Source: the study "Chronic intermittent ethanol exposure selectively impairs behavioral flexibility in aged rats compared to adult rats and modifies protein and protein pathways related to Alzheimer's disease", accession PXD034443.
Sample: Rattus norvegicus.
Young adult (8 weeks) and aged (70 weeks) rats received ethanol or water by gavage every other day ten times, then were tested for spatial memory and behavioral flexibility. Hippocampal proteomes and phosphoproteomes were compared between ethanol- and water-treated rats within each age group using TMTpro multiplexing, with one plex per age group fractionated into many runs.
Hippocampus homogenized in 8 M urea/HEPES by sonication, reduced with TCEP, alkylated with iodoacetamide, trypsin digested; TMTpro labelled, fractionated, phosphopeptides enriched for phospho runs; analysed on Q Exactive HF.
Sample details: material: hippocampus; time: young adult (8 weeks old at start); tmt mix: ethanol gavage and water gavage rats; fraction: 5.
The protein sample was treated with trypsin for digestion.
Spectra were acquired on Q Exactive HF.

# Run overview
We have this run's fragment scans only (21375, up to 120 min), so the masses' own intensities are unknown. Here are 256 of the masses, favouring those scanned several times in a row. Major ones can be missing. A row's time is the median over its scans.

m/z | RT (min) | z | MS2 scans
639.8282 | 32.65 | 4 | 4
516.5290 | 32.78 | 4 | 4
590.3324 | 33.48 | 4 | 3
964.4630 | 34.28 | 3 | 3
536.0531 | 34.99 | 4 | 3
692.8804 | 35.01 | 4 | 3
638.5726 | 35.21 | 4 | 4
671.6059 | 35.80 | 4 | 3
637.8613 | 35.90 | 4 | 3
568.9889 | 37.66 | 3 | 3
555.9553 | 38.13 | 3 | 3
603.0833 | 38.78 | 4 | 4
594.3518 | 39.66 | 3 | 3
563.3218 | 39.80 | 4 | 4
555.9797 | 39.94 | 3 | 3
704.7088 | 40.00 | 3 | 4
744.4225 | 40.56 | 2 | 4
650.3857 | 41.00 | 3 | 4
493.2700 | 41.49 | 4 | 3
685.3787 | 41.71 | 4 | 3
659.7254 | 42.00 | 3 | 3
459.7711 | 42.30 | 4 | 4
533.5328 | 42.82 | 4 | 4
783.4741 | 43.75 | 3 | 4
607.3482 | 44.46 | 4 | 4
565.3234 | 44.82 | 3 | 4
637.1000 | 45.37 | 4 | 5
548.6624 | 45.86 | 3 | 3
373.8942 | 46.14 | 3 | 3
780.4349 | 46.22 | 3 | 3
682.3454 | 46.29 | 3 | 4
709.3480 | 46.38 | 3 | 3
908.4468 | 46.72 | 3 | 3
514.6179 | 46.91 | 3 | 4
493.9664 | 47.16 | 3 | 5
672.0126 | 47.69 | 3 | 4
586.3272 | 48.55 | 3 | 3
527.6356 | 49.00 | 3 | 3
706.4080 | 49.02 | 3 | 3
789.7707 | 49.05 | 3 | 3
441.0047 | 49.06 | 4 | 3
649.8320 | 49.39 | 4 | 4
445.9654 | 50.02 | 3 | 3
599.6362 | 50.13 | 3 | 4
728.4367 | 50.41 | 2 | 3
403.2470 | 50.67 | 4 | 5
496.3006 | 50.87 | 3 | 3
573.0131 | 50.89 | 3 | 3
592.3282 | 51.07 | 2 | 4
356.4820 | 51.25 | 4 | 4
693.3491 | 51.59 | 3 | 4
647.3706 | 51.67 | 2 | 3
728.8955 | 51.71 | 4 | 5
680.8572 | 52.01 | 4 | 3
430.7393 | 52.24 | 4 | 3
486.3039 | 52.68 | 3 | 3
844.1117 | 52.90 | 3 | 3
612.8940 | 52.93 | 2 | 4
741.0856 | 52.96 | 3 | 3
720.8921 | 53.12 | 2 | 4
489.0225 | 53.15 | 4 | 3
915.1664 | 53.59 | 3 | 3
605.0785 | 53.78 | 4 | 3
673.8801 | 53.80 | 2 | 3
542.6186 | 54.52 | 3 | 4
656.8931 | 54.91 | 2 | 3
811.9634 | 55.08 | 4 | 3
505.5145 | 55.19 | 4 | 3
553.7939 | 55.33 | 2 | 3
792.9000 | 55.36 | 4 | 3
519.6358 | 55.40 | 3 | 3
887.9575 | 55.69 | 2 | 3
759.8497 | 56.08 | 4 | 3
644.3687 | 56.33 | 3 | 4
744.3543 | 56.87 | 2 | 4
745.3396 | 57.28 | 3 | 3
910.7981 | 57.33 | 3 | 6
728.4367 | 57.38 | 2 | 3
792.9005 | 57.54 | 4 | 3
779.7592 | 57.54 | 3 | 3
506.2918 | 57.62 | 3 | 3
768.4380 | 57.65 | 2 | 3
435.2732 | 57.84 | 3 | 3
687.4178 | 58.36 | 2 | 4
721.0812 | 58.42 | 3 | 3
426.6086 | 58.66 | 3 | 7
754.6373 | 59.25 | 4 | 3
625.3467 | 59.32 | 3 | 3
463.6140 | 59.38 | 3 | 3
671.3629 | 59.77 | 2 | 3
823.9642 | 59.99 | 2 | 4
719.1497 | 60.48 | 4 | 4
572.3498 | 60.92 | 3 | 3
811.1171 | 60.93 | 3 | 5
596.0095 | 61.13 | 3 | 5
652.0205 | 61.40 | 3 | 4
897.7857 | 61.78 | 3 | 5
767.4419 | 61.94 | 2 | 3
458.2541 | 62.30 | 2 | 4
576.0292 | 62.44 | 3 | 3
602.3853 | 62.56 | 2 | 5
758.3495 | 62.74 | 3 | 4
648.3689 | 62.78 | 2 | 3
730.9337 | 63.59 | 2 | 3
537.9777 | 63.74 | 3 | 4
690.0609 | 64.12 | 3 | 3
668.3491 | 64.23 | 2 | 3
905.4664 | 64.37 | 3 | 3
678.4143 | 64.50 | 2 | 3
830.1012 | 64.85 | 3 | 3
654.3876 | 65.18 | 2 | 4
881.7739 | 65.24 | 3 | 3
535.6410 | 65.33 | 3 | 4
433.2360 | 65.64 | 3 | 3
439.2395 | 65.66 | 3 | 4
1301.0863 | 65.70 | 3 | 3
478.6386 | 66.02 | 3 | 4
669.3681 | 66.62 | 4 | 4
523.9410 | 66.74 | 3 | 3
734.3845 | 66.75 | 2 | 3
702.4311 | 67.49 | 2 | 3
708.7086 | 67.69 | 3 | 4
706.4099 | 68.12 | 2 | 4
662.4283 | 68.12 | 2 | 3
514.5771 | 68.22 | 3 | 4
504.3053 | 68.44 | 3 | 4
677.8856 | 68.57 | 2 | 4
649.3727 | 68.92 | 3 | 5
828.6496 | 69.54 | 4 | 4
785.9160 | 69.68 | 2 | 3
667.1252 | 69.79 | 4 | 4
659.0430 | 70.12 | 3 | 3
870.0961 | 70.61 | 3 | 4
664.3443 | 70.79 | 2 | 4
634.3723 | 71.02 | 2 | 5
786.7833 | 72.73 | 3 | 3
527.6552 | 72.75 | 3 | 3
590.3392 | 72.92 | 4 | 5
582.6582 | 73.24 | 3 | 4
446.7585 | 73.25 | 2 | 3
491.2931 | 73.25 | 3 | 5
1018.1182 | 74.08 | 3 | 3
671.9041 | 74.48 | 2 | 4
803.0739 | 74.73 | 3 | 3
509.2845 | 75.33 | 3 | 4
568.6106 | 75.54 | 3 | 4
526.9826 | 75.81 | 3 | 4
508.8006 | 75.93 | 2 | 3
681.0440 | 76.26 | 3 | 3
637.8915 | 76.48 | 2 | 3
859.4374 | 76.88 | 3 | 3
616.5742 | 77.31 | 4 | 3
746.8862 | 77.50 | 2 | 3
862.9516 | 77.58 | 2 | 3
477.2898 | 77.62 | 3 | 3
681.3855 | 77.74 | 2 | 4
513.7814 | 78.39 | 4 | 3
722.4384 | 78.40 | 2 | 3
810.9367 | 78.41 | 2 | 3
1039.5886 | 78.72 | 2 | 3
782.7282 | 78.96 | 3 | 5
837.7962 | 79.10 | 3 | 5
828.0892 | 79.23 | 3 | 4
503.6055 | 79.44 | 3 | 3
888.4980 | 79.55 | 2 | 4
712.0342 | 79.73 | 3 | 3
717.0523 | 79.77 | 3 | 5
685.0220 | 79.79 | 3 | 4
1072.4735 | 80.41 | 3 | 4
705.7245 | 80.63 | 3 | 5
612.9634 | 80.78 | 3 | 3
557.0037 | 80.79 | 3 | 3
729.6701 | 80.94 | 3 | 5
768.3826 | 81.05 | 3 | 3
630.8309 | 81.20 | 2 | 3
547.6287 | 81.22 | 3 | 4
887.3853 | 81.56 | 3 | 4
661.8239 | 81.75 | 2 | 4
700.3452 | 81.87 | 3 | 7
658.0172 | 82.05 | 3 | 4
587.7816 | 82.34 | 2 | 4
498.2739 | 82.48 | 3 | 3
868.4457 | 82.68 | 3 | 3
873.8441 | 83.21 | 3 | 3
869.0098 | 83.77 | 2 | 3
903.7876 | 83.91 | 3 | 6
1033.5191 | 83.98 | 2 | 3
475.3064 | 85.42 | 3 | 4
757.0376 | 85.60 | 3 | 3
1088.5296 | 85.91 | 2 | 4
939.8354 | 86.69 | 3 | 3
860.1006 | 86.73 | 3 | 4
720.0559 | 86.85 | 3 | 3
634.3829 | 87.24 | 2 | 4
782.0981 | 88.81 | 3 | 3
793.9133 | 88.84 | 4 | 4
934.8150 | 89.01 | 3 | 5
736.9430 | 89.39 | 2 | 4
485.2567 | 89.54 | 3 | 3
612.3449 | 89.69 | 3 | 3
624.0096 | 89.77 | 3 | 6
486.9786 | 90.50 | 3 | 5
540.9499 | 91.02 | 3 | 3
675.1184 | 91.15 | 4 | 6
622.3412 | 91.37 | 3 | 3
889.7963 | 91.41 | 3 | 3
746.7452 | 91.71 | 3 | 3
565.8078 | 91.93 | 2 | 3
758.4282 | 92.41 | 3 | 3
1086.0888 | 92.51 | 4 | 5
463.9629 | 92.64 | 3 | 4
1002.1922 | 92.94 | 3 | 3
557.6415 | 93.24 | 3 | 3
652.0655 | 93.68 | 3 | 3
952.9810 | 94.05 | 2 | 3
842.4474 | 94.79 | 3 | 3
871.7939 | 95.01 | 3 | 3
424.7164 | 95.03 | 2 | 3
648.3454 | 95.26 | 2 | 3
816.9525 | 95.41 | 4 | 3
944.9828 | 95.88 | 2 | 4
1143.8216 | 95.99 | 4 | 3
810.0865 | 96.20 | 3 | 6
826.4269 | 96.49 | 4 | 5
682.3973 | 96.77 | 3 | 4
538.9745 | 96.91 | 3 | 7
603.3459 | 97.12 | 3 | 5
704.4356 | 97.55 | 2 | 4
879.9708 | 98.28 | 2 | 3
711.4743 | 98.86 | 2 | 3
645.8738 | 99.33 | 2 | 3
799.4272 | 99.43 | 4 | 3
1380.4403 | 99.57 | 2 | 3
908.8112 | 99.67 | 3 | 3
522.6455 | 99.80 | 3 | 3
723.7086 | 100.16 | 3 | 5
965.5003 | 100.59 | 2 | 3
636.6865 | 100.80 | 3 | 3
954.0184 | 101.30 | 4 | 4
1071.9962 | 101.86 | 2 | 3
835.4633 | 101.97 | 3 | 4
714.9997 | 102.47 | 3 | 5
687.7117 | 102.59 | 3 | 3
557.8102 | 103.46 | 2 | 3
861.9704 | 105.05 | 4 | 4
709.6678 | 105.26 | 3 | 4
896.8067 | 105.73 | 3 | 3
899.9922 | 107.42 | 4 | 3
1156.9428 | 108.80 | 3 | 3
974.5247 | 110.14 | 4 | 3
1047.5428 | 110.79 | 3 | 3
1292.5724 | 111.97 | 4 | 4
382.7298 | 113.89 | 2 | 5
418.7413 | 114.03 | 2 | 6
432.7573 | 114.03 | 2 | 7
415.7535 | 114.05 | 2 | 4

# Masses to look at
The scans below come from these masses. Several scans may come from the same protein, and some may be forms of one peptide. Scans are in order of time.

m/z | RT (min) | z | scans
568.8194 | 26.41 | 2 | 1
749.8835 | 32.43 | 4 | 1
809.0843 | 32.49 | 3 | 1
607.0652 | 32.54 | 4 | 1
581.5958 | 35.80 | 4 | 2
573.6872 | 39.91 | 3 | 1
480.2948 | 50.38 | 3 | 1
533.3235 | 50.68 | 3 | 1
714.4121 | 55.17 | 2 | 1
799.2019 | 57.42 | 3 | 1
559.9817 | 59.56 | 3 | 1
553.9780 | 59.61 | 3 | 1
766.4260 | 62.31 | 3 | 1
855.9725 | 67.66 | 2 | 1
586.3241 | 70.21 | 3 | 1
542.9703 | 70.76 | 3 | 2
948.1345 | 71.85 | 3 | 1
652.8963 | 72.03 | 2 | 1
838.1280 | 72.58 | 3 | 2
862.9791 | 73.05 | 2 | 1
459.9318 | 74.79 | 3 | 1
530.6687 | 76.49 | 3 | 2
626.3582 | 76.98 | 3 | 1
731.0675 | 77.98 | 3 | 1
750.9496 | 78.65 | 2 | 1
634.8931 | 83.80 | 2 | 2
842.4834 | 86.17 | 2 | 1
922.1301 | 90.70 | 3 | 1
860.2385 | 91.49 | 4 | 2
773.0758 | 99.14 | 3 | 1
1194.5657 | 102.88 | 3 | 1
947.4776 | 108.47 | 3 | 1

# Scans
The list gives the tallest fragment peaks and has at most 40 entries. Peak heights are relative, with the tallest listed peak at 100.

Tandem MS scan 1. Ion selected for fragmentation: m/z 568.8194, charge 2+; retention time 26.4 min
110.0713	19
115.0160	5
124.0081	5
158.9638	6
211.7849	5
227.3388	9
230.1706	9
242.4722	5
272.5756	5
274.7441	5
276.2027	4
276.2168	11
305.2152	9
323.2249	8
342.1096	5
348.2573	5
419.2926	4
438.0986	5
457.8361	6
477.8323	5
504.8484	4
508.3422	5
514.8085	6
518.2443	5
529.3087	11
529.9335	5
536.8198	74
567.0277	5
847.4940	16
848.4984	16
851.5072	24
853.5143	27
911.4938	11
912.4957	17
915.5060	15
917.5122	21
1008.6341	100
Likeliest peptide: unknown

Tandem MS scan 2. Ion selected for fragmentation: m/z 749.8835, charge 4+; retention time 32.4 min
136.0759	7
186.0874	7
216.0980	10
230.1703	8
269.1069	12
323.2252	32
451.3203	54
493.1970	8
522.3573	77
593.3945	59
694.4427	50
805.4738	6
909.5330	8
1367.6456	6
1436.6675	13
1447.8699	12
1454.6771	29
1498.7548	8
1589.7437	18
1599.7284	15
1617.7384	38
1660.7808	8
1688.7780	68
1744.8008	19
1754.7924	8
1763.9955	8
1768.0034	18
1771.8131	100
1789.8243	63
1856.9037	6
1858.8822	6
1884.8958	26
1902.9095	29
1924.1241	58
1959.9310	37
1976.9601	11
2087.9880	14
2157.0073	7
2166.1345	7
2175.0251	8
Likeliest peptide: (tmtpro)-MHSHPSASNNSYATLGQSQTAAK(tmtpro)
Conf.: 99%
Protein: Shisa family member 6 (Shisa6, A0A8I6AEE6)
Assignments: 136.08 [imm. Y], 186.09 [int(GQ)], 216.10 [int(QS)], 451.32 [y1], 522.36 [y2], 593.39 [y3], 694.44 [y4], 805.47 [y5-NH3], 909.53 [y6], 1367.65 [b10], 1436.67 [b11-H2O], 1454.68 [b11], 1498.75 [parent²⁺], 1589.74 [a12], 1599.73 [b12-H2O], 1617.74 [b12], 1660.78 [a13], 1688.78 [b13], 1771.81 [b14-H2O], 1789.82 [b14], 1884.90 [b15-H2O], 1902.91 [b15], 1959.93 [b16], 2087.99 [b17], 2157.01 [b18-H2O], 2175.03 [b18]

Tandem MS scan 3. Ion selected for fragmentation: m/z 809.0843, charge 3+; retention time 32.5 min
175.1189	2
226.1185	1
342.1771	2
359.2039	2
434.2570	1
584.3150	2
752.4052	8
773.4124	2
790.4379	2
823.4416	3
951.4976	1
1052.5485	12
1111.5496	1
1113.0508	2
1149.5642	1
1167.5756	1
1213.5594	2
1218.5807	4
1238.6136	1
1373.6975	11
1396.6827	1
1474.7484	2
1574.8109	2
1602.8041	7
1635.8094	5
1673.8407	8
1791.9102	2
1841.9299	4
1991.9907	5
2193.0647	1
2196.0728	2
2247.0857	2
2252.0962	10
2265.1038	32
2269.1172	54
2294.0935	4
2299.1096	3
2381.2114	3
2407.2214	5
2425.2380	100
Likeliest peptide: (tmtpro)-EAERPAAGTADTQAPAPQPSR
Conf.: 99%
Protein: Protein CUSTOS (Custos, Q5I034)
Assignments: 175.12 [y1], 342.18 [y3-NH3], 359.20 [y3], 434.26 [b1], 584.32 [y5], 752.41 [y7], 773.41 [b4-NH3], 790.44 [b4], 823.44 [y8], 951.50 [y9], 1052.55 [y10], 1149.56 [y11-H2O], 1167.58 [y11], 1238.61 [y12], 1373.70 [b11], 1396.68 [y14], 1474.75 [b12], 1574.81 [a13], 1602.80 [b13], 1635.81 [y17], 1673.84 [b14], 1791.91 [y18], 1841.93 [b16], 1991.99 [y20], 2425.24 [parent]

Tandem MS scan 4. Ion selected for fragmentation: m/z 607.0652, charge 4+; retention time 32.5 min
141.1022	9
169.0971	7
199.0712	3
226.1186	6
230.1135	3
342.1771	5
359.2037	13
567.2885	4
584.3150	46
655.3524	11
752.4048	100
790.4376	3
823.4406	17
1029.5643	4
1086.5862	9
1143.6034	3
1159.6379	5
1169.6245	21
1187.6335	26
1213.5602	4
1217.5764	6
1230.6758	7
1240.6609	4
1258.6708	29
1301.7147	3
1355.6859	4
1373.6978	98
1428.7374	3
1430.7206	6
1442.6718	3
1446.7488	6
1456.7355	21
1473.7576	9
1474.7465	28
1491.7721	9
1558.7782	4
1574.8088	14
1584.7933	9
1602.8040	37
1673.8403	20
Same neutral mass as scan 3, in a different charge state and at about the same time. Recurring here: that scan's b11, b12, b13, b14, y3, y5, y7 and y8.
Likeliest peptide: (tmtpro)-EAERPAAGTADTQAPAPQPSR
Conf.: 99%
Protein: Protein CUSTOS (Custos, Q5I034)
Assignments: 141.10 [int(PA-CO)], 169.10 [int(PA)], 226.12 [int(PQ)], 230.11 [int(TQ)], 342.18 [y3-NH3], 359.20 [y3], 567.29 [y5-NH3], 584.32 [y5], 655.35 [y6], 752.40 [y7], 790.44 [b4], 823.44 [y8], 1029.56 [b7], 1086.59 [b8], 1159.64 [a9], 1169.62 [b9-H2O], 1187.63 [b9], 1230.68 [a10], 1240.66 [b10-H2O], 1258.67 [b10], 1355.69 [b11-H2O], 1373.70 [b11], 1446.75 [a12], 1456.74 [b12-H2O], 1474.75 [b12], 1574.81 [a13], 1584.79 [b13-H2O], 1602.80 [b13], 1673.84 [b14]

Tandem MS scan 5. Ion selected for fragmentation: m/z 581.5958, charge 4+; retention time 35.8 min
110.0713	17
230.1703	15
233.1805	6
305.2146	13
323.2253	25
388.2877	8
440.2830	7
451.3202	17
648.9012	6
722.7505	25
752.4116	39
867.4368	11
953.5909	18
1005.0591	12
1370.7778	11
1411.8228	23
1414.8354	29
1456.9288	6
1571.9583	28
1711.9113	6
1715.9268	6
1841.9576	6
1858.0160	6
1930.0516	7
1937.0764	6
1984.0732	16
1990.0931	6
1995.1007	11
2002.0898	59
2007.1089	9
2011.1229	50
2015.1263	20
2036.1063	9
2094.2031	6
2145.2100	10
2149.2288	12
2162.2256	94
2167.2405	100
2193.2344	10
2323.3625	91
Likeliest peptide: (tmtpro)-K(tmtpro)TDAK(tmtpro)N(deam)GEDK(tmtpro)
Conf.: 65%
Runners-up: something else [35%]
Protein: Leiomodin-1 (Lmod1, A0A0G2K0D3), if the peptide is right
Assignments: 305.21 [tag ion], 451.32 [y1], 752.41 [y4], 867.44 [y5], 953.59 [b3], 1370.78 [y7], 1456.93 [b5], 1571.96 [b6], 2323.36 [parent]

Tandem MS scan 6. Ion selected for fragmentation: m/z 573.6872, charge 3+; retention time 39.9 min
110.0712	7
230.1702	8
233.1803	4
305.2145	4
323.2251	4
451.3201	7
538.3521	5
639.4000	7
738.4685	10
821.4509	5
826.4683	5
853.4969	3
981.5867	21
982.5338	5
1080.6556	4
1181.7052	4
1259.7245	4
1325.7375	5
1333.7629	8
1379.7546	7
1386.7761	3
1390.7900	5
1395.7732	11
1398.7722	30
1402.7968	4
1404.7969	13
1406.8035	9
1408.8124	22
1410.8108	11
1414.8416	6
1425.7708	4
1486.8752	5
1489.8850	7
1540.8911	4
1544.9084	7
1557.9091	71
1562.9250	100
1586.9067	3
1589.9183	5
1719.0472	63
Likeliest peptide: (tmtpro)-K(tmtpro)EDVTSK(tmtpro)
Conf.: 90%
Protein: Anillin, actin binding protein (Anln, A0A8I6AE50)
Assignments: 305.21 [tag ion], 451.32 [y1], 538.35 [y2], 639.40 [y3], 738.47 [y4], 853.50 [y5], 981.59 [b3], 982.53 [y6], 1080.66 [b4], 1181.71 [b5], 1719.05 [parent]

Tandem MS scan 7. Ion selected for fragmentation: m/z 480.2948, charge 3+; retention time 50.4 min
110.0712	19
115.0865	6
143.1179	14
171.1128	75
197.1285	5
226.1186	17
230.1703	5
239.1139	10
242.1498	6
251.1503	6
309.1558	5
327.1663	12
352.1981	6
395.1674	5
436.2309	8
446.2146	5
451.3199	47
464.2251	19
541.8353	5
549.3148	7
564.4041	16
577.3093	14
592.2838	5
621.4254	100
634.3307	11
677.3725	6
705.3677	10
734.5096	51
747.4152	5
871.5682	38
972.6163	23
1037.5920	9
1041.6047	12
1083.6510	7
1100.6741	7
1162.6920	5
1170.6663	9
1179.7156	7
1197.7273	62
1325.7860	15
Likeliest peptide: LGAPQTHLGLK(tmtpro)
Conf.: 99%
Protein: EF-hand domain-containing protein D2 (Efhd2, Q4FZY0)
Assignments: 110.07 [imm. H], 143.12 [a2], 171.11 [b2], 226.12 [int(PQ)], 239.11 [int(TH)], 242.15 [b3], 251.15 [int(HL)], 309.16 [int(PQT-H2O)], 327.17 [int(PQT)], 352.20 [int(THL)], 451.32 [y1], 464.23 [int(PQTH)], 541.84 [y7-H2O²⁺], 564.40 [y2], 577.31 [int(PQTHL)], 621.43 [y3], 634.33 [int(PQTHLG)], 677.37 [a7], 705.37 [b7], 734.51 [y4], 871.57 [y5], 972.62 [y6], 1083.65 [y7-NH3], 1100.67 [y7], 1179.72 [y8-H2O], 1197.73 [y8], 1325.79 [y10]

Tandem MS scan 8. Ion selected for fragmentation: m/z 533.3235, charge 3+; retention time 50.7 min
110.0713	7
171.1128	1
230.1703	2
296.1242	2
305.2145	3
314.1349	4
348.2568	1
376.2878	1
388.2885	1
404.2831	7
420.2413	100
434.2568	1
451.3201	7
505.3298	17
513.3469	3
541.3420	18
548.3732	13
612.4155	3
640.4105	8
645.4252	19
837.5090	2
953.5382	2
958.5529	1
Likeliest peptide: (tmtpro)-VHVPTDPPK(tmtpro)
Conf.: 99%
Protein: F-box/WD repeat-containing protein 9 (Fbxw9, A6IY33)
Assignments: 110.07 [imm. H], 296.12 [int(PTD-H2O)], 305.21 [tag ion], 314.13 [int(PTD)], 376.29 [a1], 404.28 [b1], 451.32 [y1], 513.35 [a2], 541.34 [b2], 548.37 [y2], 612.42 [a3], 640.41 [b3], 645.43 [y3], 953.54 [b6], 958.55 [y6]

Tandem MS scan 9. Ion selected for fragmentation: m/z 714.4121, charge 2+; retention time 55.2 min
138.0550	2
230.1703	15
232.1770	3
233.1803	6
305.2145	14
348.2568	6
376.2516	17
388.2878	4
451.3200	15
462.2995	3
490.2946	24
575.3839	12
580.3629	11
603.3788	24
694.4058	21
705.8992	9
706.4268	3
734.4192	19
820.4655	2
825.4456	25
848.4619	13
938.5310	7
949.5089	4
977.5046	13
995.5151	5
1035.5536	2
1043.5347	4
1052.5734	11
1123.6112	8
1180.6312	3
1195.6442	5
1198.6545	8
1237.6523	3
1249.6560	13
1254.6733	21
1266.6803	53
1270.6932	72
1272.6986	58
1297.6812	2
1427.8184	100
Likeliest peptide: (tmtpro)-ANIMNEK(tmtpro)
Conf.: 99%
Protein: Sodium-dependent neutral amino acid transporter SLC6A17 (Slc6a17, P31662)
Assignments: 305.21 [tag ion], 348.26 [a1], 376.25 [b1], 451.32 [y1], 462.30 [a2], 490.29 [b2], 575.38 [a3], 580.36 [y2], 603.38 [b3], 694.41 [y3], 705.90 [parent-NH3²⁺], 706.43 [a4], 734.42 [b4], 820.47 [a5], 825.45 [y4], 848.46 [b5], 938.53 [y5], 949.51 [a6], 977.50 [b6], 1035.55 [y6-NH3], 1052.57 [y6], 1427.82 [parent]

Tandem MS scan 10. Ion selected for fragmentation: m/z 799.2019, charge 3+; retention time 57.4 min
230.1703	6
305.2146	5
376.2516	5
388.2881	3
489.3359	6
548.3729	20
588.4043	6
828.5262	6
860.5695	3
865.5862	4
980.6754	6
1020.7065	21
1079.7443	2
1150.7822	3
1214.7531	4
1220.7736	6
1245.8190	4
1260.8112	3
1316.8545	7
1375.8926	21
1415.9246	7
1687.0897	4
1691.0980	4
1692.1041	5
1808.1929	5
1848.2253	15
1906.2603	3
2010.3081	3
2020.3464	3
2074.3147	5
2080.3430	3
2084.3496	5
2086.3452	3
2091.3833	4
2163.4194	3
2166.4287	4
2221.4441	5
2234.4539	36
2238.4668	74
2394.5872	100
Likeliest peptide: (tmtpro)-ALVK(tmtpro)PQAVK(tmtpro)PK(tmtpro)
Conf.: 99%
Protein: Large ribosomal subunit protein eL29 (Rpl29, P25886)
Assignments: 305.21 [tag ion], 376.25 [b1], 489.34 [b2], 548.37 [y2], 588.40 [b3], 828.53 [int(PQAVK(tmtpro))], 980.68 [y3], 1020.71 [b4], 1079.74 [y4], 1150.78 [y5], 1245.82 [b6], 1316.85 [b7], 1375.89 [y7], 1415.92 [b8], 1808.19 [y8], 1848.23 [b9], 2020.35 [y10]

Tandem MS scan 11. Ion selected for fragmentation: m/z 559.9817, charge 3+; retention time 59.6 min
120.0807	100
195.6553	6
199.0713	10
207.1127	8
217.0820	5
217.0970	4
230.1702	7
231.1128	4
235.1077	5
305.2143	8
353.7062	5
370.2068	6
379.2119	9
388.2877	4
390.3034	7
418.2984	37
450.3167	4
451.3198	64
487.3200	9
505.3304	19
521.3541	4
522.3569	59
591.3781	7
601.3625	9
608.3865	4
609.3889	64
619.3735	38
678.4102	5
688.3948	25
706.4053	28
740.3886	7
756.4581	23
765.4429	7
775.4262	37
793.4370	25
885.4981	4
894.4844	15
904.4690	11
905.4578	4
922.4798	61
Likeliest peptide: (tmtpro)-ISNSSEFSAK(tmtpro)
Conf.: 99%
Protein: Pleckstrin and Sec7 domain containing 3 (Psd3, D4A404)
Assignments: 120.08 [imm. F], 199.07 [int(SE-H2O)], 207.11 [int(FS-CO)], 217.08 [int(SE)], 217.10 [int(FS-H2O)], 235.11 [int(FS)], 305.21 [tag ion], 390.30 [a1], 418.30 [b1], 451.32 [y1], 487.32 [b2-H2O], 505.33 [b2], 522.36 [y2], 591.38 [a3], 601.36 [b3-H2O], 609.39 [y3], 619.37 [b3], 678.41 [a4], 688.39 [b4-H2O], 706.41 [b4], 756.46 [y4], 765.44 [a5], 775.43 [b5-H2O], 793.44 [b5], 885.50 [y5], 894.48 [a6], 904.47 [b6-H2O], 905.46 [b6-NH3], 922.48 [b6]

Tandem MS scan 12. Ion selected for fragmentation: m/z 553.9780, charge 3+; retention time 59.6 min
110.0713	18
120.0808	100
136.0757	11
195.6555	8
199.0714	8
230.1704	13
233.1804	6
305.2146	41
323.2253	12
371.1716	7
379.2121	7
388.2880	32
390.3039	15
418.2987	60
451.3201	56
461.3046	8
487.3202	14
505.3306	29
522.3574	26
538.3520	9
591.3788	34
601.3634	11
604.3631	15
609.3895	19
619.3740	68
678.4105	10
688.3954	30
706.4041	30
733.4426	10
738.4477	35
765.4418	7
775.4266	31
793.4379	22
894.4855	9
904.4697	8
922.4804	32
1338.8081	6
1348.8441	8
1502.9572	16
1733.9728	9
Relative to scan 11, the neutral mass is about 18.01 Da lighter. Recurring here: that scan's b1, b2, b3, b4, b5, b6, y1 and y2. Shifted by that mass: that scan's y3 to 591.38, y4 to 738.45.
Likeliest peptide: (tmtpro)-ISNSSEFS(-h2o)AK(tmtpro)
Conf.: 85%
Runners-up: something else [15%]
Protein: Pleckstrin and Sec7 domain containing 3 (Psd3, D4A404)
Assignments: 120.08 [imm. F], 305.21 [tag ion], 390.30 [a1], 418.30 [b1], 451.32 [y1], 487.32 [b2-H2O], 505.33 [b2], 522.36 [y2], 591.38 [y3], 601.36 [b3-H2O], 619.37 [b3], 678.41 [a4], 688.40 [b4-H2O], 706.40 [b4], 738.45 [y4], 765.44 [a5], 775.43 [b5-H2O], 793.44 [b5], 894.49 [a6], 904.47 [b6-H2O], 922.48 [b6]

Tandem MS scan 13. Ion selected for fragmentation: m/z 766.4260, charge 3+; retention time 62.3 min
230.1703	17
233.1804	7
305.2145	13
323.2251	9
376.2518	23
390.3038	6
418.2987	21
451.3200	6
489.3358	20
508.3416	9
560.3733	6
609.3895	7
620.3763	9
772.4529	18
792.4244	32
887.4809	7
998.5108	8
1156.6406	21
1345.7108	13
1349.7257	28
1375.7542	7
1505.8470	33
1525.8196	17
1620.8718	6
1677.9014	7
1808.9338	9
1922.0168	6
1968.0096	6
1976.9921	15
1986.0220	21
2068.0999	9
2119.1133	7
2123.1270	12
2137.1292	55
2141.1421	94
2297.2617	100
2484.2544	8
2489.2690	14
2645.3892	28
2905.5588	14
Likeliest peptide: (tmtpro)-AIMGN(deam)GK(tmtpro)EDYTGK(tmtpro)
Conf.: 99%
Protein: Spermine synthase (Sms, Q3MIE9)
Assignments: 305.21 [tag ion], 376.25 [b1], 451.32 [y1], 489.34 [b2], 508.34 [y2], 609.39 [y3], 620.38 [b3], 772.45 [y4], 792.42 [b5], 887.48 [y5], 998.51 [y6-H2O], 1505.85 [y8], 1525.82 [b9], 1620.87 [y9], 1677.90 [y10], 1808.93 [y11], 1922.02 [y12], 2297.26 [parent]

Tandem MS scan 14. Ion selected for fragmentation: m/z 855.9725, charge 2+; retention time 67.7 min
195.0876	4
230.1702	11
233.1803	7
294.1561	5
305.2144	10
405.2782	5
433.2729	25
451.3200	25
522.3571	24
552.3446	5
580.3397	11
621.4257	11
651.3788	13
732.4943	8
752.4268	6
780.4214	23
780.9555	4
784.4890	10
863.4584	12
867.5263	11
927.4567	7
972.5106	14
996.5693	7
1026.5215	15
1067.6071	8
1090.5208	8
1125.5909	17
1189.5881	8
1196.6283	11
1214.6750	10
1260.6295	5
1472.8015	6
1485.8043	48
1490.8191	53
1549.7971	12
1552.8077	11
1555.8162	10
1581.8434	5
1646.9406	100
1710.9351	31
Likeliest peptide: (tmtpro)-QFAEM(ox)YVAK(tmtpro)
Conf.: 99%
Protein: Elongation factor 2 (Eef2, P05197)
Assignments: 305.21 [tag ion], 405.28 [a1], 433.27 [b1], 451.32 [y1], 522.36 [y2], 552.34 [a2], 580.34 [b2], 621.43 [y3], 651.38 [b3], 752.43 [a4], 780.42 [b4], 784.49 [y4], 863.46 [b5-CH4SO], 867.53 [y5-CH4SO], 927.46 [b5], 996.57 [y6-CH4SO], 1026.52 [b6-CH4SO], 1067.61 [y7-CH4SO], 1090.52 [b6], 1125.59 [b7-CH4SO], 1189.59 [b7], 1196.63 [b8-CH4SO], 1214.68 [y8-CH4SO], 1260.63 [b8], 1710.94 [parent]

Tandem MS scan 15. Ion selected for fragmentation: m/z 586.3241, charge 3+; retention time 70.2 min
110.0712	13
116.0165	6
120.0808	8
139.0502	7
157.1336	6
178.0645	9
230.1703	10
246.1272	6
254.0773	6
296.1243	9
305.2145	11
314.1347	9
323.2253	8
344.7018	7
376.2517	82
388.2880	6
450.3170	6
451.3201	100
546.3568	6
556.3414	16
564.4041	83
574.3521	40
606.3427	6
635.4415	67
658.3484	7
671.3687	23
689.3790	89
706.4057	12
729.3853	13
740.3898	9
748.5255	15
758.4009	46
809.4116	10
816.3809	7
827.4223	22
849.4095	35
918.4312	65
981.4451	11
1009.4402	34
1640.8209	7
Likeliest peptide: (tmtpro)-APTDC(cam)C(cam)LALK(tmtpro)
Conf.: 99%
Protein: Ras association (RalGDS/AF-6) and pleckstrin homology domains 1 (Raph1, A0A8I6A272)
Assignments: 296.12 [int(PTD-H2O)], 305.21 [tag ion], 314.13 [int(PTD)], 376.25 [b1], 451.32 [y1], 546.36 [a3], 556.34 [b3-H2O], 564.40 [y2], 574.35 [b3], 635.44 [y3], 671.37 [b4-H2O], 689.38 [b4], 748.53 [y4], 849.41 [b5], 981.45 [a6], 1009.44 [b6]

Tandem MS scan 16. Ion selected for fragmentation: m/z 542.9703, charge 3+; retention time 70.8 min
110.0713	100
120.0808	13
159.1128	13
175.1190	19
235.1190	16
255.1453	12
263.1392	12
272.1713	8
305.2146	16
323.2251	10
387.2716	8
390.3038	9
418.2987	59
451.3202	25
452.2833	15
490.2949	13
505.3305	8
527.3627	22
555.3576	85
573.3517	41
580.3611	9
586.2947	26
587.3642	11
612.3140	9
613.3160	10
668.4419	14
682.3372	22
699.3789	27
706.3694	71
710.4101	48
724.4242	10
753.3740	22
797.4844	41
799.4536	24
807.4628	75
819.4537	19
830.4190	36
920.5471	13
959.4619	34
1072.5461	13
Likeliest peptide: (tmtpro)-LHLEMLADQPR
Conf.: 99%
Protein: Protein arginine methyltransferase 2 (Prmt2, Q6AYB9)
Assignments: 110.07 [imm. H], 175.12 [y1], 255.15 [y2-NH3], 272.17 [y2], 305.21 [tag ion], 390.30 [a1], 418.30 [b1], 527.36 [a2], 555.36 [b2], 586.29 [y5], 668.44 [b3], 699.38 [y6], 797.48 [b4], 830.42 [y7], 959.46 [y8], 1072.55 [y9]

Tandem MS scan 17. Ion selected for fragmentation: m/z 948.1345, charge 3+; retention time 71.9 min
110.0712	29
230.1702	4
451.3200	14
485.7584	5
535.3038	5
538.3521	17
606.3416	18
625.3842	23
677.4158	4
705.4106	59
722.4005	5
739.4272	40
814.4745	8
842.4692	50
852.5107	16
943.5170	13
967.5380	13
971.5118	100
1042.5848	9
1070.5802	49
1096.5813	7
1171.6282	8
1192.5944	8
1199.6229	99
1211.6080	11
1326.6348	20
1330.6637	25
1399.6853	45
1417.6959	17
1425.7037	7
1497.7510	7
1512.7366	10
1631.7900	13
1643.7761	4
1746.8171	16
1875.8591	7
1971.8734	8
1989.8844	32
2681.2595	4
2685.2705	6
Likeliest peptide: (tmtpro)-TEAVHEVEMSVDDEDINSSK(tmtpro)
Conf.: 99%
Protein: Anillin, actin binding protein (Anln, A0A8I6AE50)
Assignments: 110.07 [imm. H], 451.32 [y1], 535.30 [b2], 538.35 [y2], 606.34 [b3], 625.38 [y3], 677.42 [a4], 705.41 [b4], 722.40 [y4-NH3], 739.43 [y4], 814.47 [a5], 842.47 [b5], 852.51 [y5], 943.52 [a6], 967.54 [y6], 971.51 [b6], 1042.58 [a7], 1070.58 [b7], 1096.58 [y7], 1171.63 [a8], 1199.62 [b8], 1211.61 [y8], 1326.63 [y9], 1330.66 [b9], 1399.69 [b10-H2O], 1417.70 [b10], 1425.70 [y10], 1512.74 [y11], 1631.79 [b12], 1643.78 [y12], 1746.82 [b13], 1875.86 [b14]

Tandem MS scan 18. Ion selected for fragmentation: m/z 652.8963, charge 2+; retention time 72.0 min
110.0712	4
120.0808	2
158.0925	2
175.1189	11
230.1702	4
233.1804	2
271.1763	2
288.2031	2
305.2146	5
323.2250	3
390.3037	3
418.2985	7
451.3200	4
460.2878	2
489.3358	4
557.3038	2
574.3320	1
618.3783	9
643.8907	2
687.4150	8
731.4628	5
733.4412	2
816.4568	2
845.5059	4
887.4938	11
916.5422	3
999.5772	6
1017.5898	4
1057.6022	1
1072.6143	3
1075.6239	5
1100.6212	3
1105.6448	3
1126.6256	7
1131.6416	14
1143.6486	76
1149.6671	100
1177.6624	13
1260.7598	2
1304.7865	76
Likeliest peptide: (tmtpro)-IAELNATIR
Conf.: 99%
Protein: Janus kinase and microtubule interacting protein 2 (Jakmip2, A0A0G2JT21)
Assignments: 158.09 [y1-NH3], 175.12 [y1], 271.18 [y2-NH3], 288.20 [y2], 305.21 [tag ion], 390.30 [a1], 418.30 [b1], 460.29 [y4], 489.34 [b2], 557.30 [y5-NH3], 574.33 [y5], 618.38 [b3], 643.89 [parent-H2O²⁺], 687.42 [y6], 731.46 [b4], 816.46 [y7], 845.51 [b5], 887.49 [y8], 916.54 [b6], 999.58 [b7-H2O], 1017.59 [b7], 1304.79 [parent]

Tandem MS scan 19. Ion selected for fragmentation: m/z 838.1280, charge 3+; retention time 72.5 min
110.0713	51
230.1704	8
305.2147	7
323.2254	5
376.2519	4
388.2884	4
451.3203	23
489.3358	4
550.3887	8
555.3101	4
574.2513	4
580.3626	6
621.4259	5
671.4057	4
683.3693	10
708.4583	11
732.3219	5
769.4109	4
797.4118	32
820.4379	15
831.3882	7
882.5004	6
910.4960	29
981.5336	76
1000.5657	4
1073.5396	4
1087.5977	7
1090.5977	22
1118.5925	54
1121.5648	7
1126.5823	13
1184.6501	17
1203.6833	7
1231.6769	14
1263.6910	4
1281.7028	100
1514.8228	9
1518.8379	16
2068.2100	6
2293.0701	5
Likeliest peptide: (tmtpro)-SYQNLAHLPPSYESAVK(tmtpro)
Conf.: 99%
Protein: Shisa family member 6 (Shisa6, A0A8I6AEE6)
Assignments: 110.07 [imm. H], 305.21 [tag ion], 451.32 [y1], 550.39 [y2], 555.31 [b2], 574.25 [int(PPSYE)], 621.43 [y3], 683.37 [b3], 708.46 [y4], 797.41 [b4], 882.50 [a5], 910.50 [b5], 981.53 [b6], 1000.57 [y6], 1087.60 [y7], 1090.60 [a7], 1118.59 [b7], 1184.65 [y8], 1203.68 [a8], 1231.68 [b8], 1263.69 [y9-H2O], 1281.70 [y9], 1514.82 [y11-NH3]

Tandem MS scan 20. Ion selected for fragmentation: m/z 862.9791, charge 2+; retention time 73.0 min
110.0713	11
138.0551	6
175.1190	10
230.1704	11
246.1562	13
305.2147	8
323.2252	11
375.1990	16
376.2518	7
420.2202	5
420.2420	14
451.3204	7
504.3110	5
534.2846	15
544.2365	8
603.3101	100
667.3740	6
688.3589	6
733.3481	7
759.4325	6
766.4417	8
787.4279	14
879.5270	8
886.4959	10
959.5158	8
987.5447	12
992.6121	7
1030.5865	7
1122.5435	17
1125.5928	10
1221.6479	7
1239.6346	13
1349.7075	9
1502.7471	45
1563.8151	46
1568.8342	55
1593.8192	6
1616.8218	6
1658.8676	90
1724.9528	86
Likeliest peptide: (tmtpro)-AQYVLISPEASSR
Conf.: 90%
Protein: Phosphatidylinositol-glycan-specific phospholipase D (Gpld1, Q8R2H5)
Assignments: 175.12 [y1], 305.21 [tag ion], 376.25 [b1], 420.22 [y4], 504.31 [b2], 667.37 [b3], 733.35 [y7], 766.44 [b4], 879.53 [b5], 959.52 [y9], 992.61 [b6], 1221.65 [y11], 1349.71 [y12], 1724.95 [parent]

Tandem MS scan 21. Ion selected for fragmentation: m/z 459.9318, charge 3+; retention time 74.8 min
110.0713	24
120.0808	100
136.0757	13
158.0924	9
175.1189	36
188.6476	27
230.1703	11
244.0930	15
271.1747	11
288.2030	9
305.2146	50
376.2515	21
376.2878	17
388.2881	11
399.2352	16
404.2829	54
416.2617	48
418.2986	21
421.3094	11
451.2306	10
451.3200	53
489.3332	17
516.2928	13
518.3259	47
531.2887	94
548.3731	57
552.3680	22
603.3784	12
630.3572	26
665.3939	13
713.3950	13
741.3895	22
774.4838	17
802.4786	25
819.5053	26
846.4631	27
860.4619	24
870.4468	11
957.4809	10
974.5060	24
Likeliest peptide: (tmtpro)-VNFT(-h2o)VDQIR
Conf.: 90%
Protein: Elongation factor 2 (Eef2, P05197)
Assignments: 120.08 [imm. F], 158.09 [y1-NH3], 175.12 [y1], 244.09 [int(DQ)], 271.17 [y2-NH3], 288.20 [y2], 305.21 [tag ion], 376.29 [a1], 399.24 [y3-NH3], 404.28 [b1], 416.26 [y3], 518.33 [b2], 531.29 [y4], 630.36 [y5], 665.39 [b3], 713.40 [y6], 860.46 [y7], 957.48 [y8-NH3], 974.51 [y8]

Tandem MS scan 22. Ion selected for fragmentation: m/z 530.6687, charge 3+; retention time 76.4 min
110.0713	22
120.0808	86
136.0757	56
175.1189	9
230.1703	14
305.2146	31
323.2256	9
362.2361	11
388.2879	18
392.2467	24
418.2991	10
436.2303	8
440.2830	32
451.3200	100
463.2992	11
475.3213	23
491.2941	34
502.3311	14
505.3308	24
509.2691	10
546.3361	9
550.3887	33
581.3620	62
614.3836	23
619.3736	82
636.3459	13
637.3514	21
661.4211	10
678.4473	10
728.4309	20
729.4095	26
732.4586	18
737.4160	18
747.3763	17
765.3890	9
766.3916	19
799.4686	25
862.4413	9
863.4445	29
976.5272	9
Likeliest peptide: (tmtpro)-YLFALQVK(tmtpro)
Conf.: 98%
Protein: FERM, ARHGEF and pleckstrin domain-containing protein 1 (Farp1, F1LYQ8)
Assignments: 120.08 [imm. F], 136.08 [imm. Y], 305.21 [tag ion], 440.28 [a1], 451.32 [y1], 550.39 [y2], 581.36 [b2], 661.42 [y3-NH3], 678.45 [y3], 728.43 [b3], 799.47 [b4]

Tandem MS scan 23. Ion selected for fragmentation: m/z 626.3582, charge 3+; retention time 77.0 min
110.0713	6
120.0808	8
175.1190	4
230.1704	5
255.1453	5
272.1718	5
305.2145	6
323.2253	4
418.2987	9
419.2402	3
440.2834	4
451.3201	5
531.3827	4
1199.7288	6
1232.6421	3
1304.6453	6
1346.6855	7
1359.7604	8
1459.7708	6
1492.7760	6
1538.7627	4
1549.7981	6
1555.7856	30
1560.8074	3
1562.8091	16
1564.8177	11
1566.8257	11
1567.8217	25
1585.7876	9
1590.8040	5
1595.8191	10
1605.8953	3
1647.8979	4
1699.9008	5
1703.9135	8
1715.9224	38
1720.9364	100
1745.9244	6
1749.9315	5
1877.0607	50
Likeliest peptide: no reliable match

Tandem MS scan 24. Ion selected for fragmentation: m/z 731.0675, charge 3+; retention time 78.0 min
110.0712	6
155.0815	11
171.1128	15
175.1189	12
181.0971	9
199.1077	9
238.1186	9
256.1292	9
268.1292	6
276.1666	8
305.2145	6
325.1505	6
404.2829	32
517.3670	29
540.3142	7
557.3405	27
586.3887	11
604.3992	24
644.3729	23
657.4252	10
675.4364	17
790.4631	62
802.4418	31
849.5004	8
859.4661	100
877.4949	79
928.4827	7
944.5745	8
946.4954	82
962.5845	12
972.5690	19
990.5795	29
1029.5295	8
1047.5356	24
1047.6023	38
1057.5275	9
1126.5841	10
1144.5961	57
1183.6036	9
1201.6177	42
Likeliest peptide: (tmtpro)-VLSADSLGPTSGASSPAITR
Conf.: 99%
Protein: Proline rich 36 (Prr36, D3ZUH5)
Assignments: 155.08 [int(GP)], 171.11 [int(LG)], 175.12 [y1], 181.10 [int(PT-H2O)], 199.11 [int(PT)], 238.12 [int(GPT-H2O)], 256.13 [int(GPT)], 276.17 [y2], 305.21 [tag ion], 404.28 [b1], 517.37 [b2], 540.31 [y5-NH3], 557.34 [y5], 586.39 [b3-H2O], 604.40 [b3], 644.37 [y6], 657.43 [b4-H2O], 675.44 [b4], 790.46 [b5], 802.44 [y8], 849.50 [a6], 859.47 [y9], 877.49 [b6], 928.48 [y10-H2O], 946.50 [y10], 962.58 [a7], 972.57 [b7-H2O], 990.58 [b7], 1029.53 [y11-H2O], 1047.54 [y11], 1047.60 [b8], 1126.58 [y12-H2O], 1144.60 [y12], 1183.60 [y13-H2O], 1201.62 [y13]

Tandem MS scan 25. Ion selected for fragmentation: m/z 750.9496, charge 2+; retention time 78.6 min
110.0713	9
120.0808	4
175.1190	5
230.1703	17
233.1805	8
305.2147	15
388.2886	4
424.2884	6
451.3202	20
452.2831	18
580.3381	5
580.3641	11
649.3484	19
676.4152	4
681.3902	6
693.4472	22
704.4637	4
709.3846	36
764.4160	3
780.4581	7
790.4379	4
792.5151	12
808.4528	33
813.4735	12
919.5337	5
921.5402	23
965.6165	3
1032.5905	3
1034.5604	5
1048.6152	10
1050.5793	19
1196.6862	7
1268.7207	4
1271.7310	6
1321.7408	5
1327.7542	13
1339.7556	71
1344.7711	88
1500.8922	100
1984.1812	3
Likeliest peptide: (tmtpro)-FQEVLEK(tmtpro)
Conf.: 99%
Protein: T-complex 11 like 1 (Tcp11l1, A0A8I5ZPS2)
Assignments: 120.08 [imm. F], 305.21 [tag ion], 424.29 [a1], 451.32 [y1], 452.28 [b1], 580.34 [b2], 580.36 [y2], 676.42 [y3-NH3], 681.39 [a3], 693.45 [y3], 709.38 [b3], 780.46 [a4], 790.44 [b4-H2O], 792.52 [y4], 808.45 [b4], 921.54 [b5], 1032.59 [y6-NH3], 1050.58 [b6], 1500.89 [parent]

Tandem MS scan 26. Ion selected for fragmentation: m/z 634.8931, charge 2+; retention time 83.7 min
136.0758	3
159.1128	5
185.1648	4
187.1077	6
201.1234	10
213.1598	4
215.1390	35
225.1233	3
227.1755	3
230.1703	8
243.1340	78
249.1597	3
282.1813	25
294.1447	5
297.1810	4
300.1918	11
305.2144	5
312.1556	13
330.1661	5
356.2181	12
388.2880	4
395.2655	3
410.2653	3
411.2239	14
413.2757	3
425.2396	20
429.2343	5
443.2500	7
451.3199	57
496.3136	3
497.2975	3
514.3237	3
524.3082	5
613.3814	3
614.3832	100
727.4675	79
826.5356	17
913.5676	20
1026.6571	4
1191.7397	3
Likeliest peptide: LELSVLYK(tmtpro)
Conf.: 99%
Protein: Ubiquitin thioesterase OTUB1 (Otub1, B2RYG6)
Assignments: 136.08 [imm. Y], 159.11 [int(SV-CO)], 185.16 [int(VL-CO)], 187.11 [int(SV)], 201.12 [int(LS)], 213.16 [int(VL)], 215.14 [a2], 225.12 [b2-H2O], 243.13 [b2], 282.18 [int(LSV-H2O)], 300.19 [int(LSV)], 305.21 [tag ion], 312.16 [int(ELS-H2O)], 330.17 [int(ELS)], 356.22 [b3], 413.28 [int(LSVL)], 425.24 [b4-H2O], 429.23 [int(ELSV)], 443.25 [b4], 451.32 [y1], 524.31 [b5-H2O], 614.38 [y2], 727.47 [y3], 826.54 [y4], 913.57 [y5], 1026.66 [y6]

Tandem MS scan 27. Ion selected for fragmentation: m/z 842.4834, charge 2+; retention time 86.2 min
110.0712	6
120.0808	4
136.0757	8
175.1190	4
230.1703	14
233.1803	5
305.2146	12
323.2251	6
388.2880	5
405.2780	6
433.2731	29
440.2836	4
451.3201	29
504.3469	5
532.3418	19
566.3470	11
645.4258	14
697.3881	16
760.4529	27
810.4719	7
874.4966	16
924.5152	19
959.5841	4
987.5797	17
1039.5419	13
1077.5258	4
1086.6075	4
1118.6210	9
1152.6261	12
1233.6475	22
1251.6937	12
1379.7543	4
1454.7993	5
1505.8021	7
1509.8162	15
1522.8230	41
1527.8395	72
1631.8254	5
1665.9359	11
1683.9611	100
Likeliest peptide: (tmtpro)-QVLDNLMDK(tmtpro)
Conf.: 99%
Protein: Ras association (RalGDS/AF-6) and pleckstrin homology domains 1 (Raph1, A0A8I6A272)
Assignments: 305.21 [tag ion], 405.28 [a1], 433.27 [b1], 451.32 [y1], 504.35 [a2], 532.34 [b2], 566.35 [y2], 645.43 [b3], 697.39 [y3], 760.45 [b4], 810.47 [y4], 874.50 [b5], 924.52 [y5], 959.58 [a6], 987.58 [b6], 1039.54 [y6], 1118.62 [b7], 1152.63 [y7], 1233.65 [b8], 1251.69 [y8], 1683.96 [parent]

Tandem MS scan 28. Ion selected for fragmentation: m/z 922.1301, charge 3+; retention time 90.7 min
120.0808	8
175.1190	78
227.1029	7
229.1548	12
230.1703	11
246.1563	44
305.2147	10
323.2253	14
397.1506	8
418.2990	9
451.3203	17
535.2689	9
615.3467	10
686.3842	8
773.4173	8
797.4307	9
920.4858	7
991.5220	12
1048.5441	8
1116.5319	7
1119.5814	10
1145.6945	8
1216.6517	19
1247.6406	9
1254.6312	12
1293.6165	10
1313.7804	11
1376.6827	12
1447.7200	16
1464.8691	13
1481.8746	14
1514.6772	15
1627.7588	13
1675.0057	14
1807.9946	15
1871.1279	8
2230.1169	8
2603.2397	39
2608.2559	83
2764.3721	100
Likeliest peptide: (tmtpro)-DDISLRPDMYPC(cam)SLC(cam)WK(tmtpro)
Conf.: 90%
Protein: Vacuolar protein sorting-associated protein 41 homolog (Vps41, A0A8I5ZWM9)
Assignments: 305.21 [tag ion], 451.32 [y1], 535.27 [b2], 797.43 [y3], 1216.65 [b8], 1254.63 [y7], 2230.12 [y15], 2764.37 [parent]

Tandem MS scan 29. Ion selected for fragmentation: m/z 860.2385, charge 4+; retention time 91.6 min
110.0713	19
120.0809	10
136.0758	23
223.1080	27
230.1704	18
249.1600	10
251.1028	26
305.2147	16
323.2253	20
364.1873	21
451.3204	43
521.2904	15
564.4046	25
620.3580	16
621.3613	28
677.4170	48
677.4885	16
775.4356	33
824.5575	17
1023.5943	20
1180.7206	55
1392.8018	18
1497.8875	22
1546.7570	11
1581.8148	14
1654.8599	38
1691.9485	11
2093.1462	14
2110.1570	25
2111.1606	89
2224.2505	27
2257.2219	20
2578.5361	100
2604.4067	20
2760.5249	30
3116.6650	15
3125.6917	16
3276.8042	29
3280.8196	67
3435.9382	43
Likeliest peptide: (tmtpro)-AGSLK(tmtpro)DPDVAELFFK(tmtpro)DDPEK(tmtpro)
Conf.: 90%
Protein: Serine/threonine-protein kinase TAO2 (Taok2, Q9JLS3)
Assignments: 120.08 [imm. F], 305.21 [tag ion], 451.32 [y1], 677.42 [y3], 1180.72 [b6], 1392.80 [b8], 1691.95 [b11]

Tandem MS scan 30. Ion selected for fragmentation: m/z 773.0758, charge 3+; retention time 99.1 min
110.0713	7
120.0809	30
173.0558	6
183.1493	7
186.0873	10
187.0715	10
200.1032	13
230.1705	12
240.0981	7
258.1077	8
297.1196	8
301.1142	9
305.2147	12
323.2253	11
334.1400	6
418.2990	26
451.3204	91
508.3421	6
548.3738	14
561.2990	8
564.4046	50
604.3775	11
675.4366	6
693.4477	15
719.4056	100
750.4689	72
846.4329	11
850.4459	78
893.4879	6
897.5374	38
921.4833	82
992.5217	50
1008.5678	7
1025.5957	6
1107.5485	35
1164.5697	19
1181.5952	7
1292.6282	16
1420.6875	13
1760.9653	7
Likeliest peptide: (tmtpro)-LWDMAADGQQFGEIK(tmtpro)
Conf.: 99%
Protein: F-box/WD repeat-containing protein 9 (Fbxw9, A6IY33)
Assignments: 120.08 [imm. F], 173.06 [int(DG)], 186.09 [int(GQ)], 187.07 [int(AD)], 258.11 [int(AAD)], 301.11 [int(DGQ)], 305.21 [tag ion], 334.14 [int(FGE)], 418.30 [b1], 451.32 [y1], 564.40 [y2], 604.38 [b2], 675.44 [y3-H2O], 693.45 [y3], 719.41 [b3], 750.47 [y4], 850.45 [b4], 893.49 [a5], 897.54 [y5], 921.48 [b5], 992.52 [b6], 1008.57 [y6-NH3], 1025.60 [y6], 1107.55 [b7], 1164.57 [b8], 1292.63 [b9], 1420.69 [b10]

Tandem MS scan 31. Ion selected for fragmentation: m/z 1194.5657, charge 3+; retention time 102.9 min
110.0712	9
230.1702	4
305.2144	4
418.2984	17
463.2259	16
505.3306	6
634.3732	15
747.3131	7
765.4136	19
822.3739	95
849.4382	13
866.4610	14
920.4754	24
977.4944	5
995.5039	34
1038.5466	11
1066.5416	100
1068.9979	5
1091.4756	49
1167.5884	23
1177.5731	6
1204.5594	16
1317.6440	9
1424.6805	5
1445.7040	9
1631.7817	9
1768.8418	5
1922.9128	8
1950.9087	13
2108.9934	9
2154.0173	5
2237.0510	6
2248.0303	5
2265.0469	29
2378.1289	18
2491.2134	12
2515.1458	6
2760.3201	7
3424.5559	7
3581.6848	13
Likeliest peptide: (tmtpro)-SNTGGQAFPQC(cam)VFDHWQILPGDPFDNSSR
Conf.: 90%
Protein: Elongation factor 2 (Eef2, P05197)
Assignments: 110.07 [imm. H], 305.21 [tag ion], 463.23 [y4], 747.31 [int(PQC(cam)VFD)], 822.37 [y7], 849.44 [b6], 920.48 [b7], 1069.00 [b16²⁺], 1091.48 [y10], 1204.56 [y11], 1317.64 [y12], 1445.70 [y13], 1631.78 [y14], 1768.84 [y15], 1922.91 [a15], 1950.91 [b15], 2237.05 [a17], 2248.03 [b17-NH3], 2265.05 [b17], 2378.13 [b18], 2491.21 [b19], 2515.15 [y21], 2760.32 [b22], 3581.68 [parent]

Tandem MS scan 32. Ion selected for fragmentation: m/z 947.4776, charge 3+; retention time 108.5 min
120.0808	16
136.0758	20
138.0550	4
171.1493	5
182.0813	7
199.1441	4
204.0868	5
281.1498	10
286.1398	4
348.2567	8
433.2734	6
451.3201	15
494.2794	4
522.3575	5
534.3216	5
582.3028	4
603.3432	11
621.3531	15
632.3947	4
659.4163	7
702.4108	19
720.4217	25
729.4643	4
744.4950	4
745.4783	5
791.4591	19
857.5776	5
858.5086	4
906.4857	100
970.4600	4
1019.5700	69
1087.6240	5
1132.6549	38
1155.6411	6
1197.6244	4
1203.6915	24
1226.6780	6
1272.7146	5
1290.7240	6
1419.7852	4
Likeliest peptide: (tmtpro)-QTSVADLLASFNDQSTSDYLVVY
Conf.: 99%
Protein: Ubiquitin thioesterase OTUB1 (Otub1, B2RYG6)
Assignments: 120.08 [imm. F], 136.08 [imm. Y], 171.15 [int(VV-CO)], 182.08 [y1], 199.14 [int(VV)], 281.15 [y2], 286.14 [int(VAD)], 433.27 [b1], 534.32 [b2], 603.34 [b3-H2O], 621.35 [b3], 702.41 [b4-H2O], 720.42 [b4], 791.46 [b5], 906.49 [b6], 1019.57 [b7], 1132.65 [b8], 1203.69 [b9], 1272.71 [b10-H2O], 1290.72 [b10], 1419.79 [b11-H2O]

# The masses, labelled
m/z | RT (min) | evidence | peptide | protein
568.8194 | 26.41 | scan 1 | not assigned | -
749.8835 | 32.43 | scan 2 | (tmtpro)-MHSHPSASNNSYATLGQSQTAAK(tmtpro) | Shisa6
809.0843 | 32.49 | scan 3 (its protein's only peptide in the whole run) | (tmtpro)-EAERPAAGTADTQAPAPQPSR | Custos (rests on one peptide)
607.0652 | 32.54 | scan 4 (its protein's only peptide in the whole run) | (tmtpro)-EAERPAAGTADTQAPAPQPSR | Custos (rests on one peptide)
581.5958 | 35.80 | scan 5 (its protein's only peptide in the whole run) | (tmtpro)-K(tmtpro)TDAK(tmtpro)N(deam)GEDK(tmtpro) (uncertain) | Lmod1, if the peptide is right (rests on one peptide)
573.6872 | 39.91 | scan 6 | (tmtpro)-K(tmtpro)EDVTSK(tmtpro) | Anln
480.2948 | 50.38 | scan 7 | LGAPQTHLGLK(tmtpro) | Efhd2
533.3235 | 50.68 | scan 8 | (tmtpro)-VHVPTDPPK(tmtpro) | Fbxw9
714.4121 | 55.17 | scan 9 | (tmtpro)-ANIMNEK(tmtpro) | Slc6a17
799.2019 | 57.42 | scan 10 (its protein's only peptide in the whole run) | (tmtpro)-ALVK(tmtpro)PQAVK(tmtpro)PK(tmtpro) | Rpl29 (rests on one peptide)
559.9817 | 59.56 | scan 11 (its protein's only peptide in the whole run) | (tmtpro)-ISNSSEFSAK(tmtpro) | Psd3 (rests on one peptide)
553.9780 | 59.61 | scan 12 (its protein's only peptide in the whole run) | (tmtpro)-ISNSSEFS(-h2o)AK(tmtpro) | Psd3 (rests on one peptide)
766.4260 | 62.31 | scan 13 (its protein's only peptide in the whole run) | (tmtpro)-AIMGN(deam)GK(tmtpro)EDYTGK(tmtpro) | Sms (rests on one peptide)
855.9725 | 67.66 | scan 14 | (tmtpro)-QFAEM(ox)YVAK(tmtpro) | Eef2
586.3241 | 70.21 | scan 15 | (tmtpro)-APTDC(cam)C(cam)LALK(tmtpro) | Raph1
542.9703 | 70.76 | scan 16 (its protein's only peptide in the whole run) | (tmtpro)-LHLEMLADQPR | Prmt2 (rests on one peptide)
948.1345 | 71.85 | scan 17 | (tmtpro)-TEAVHEVEMSVDDEDINSSK(tmtpro) | Anln
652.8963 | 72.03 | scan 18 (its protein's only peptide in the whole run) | (tmtpro)-IAELNATIR | Jakmip2 (rests on one peptide)
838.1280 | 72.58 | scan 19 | (tmtpro)-SYQNLAHLPPSYESAVK(tmtpro) | Shisa6
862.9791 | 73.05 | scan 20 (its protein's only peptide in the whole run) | (tmtpro)-AQYVLISPEASSR | Gpld1 (rests on one peptide)
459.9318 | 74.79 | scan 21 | (tmtpro)-VNFT(-h2o)VDQIR | Eef2
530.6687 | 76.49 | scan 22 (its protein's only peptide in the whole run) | (tmtpro)-YLFALQVK(tmtpro) | Farp1 (rests on one peptide)
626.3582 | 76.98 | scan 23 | not assigned | -
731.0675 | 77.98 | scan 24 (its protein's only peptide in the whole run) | (tmtpro)-VLSADSLGPTSGASSPAITR | Prr36 (rests on one peptide)
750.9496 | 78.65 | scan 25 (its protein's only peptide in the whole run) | (tmtpro)-FQEVLEK(tmtpro) | Tcp11l1 (rests on one peptide)
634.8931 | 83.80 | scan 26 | LELSVLYK(tmtpro) | Otub1
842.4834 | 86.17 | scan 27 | (tmtpro)-QVLDNLMDK(tmtpro) | Raph1
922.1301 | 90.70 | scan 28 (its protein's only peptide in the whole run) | (tmtpro)-DDISLRPDMYPC(cam)SLC(cam)WK(tmtpro) | Vps41 (rests on one peptide)
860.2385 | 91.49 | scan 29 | (tmtpro)-AGSLK(tmtpro)DPDVAELFFK(tmtpro)DDPEK(tmtpro) | Taok2
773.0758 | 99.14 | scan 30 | (tmtpro)-LWDMAADGQQFGEIK(tmtpro) | Fbxw9
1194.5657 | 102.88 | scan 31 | (tmtpro)-SNTGGQAFPQC(cam)VFDHWQILPGDPFDNSSR | Eef2
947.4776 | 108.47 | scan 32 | (tmtpro)-QTSVADLLASFNDQSTSDYLVVY | Otub1

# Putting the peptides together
- Scans 2 and 19: 2 peptides of Shisa family member 6 (Shisa6, A0A8I6AEE6). These scans cover residues 342-358 and 497-519 of its 553 residues.
- Scans 6 and 17: 2 peptides of Anillin, actin binding protein (Anln, A0A8I6AE50). These scans cover residues 534-553 and 686-692 of its 1134 residues.
- Scans 8 and 30: 2 peptides of F-box/WD repeat-containing protein 9 (Fbxw9, A6IY33). These scans cover residues 250-264 and 424-432 of its 469 residues.
- Scans 14, 21 and 31: 3 peptides of Elongation factor 2 (Eef2, P05197). These scans cover residues 2-10, 227-235 and 802-830 of its 858 residues.
- Scans 15 and 27: 2 peptides of Ras association (RalGDS/AF-6) and pleckstrin homology domains 1 (Raph1, A0A8I6A272). These scans cover residues 348-356 and 515-524 of its 1318 residues.
- Scans 26 and 32: 2 peptides of Ubiquitin thioesterase OTUB1 (Otub1, B2RYG6). These scans cover residues 52-59 and 152-174 of its 271 residues.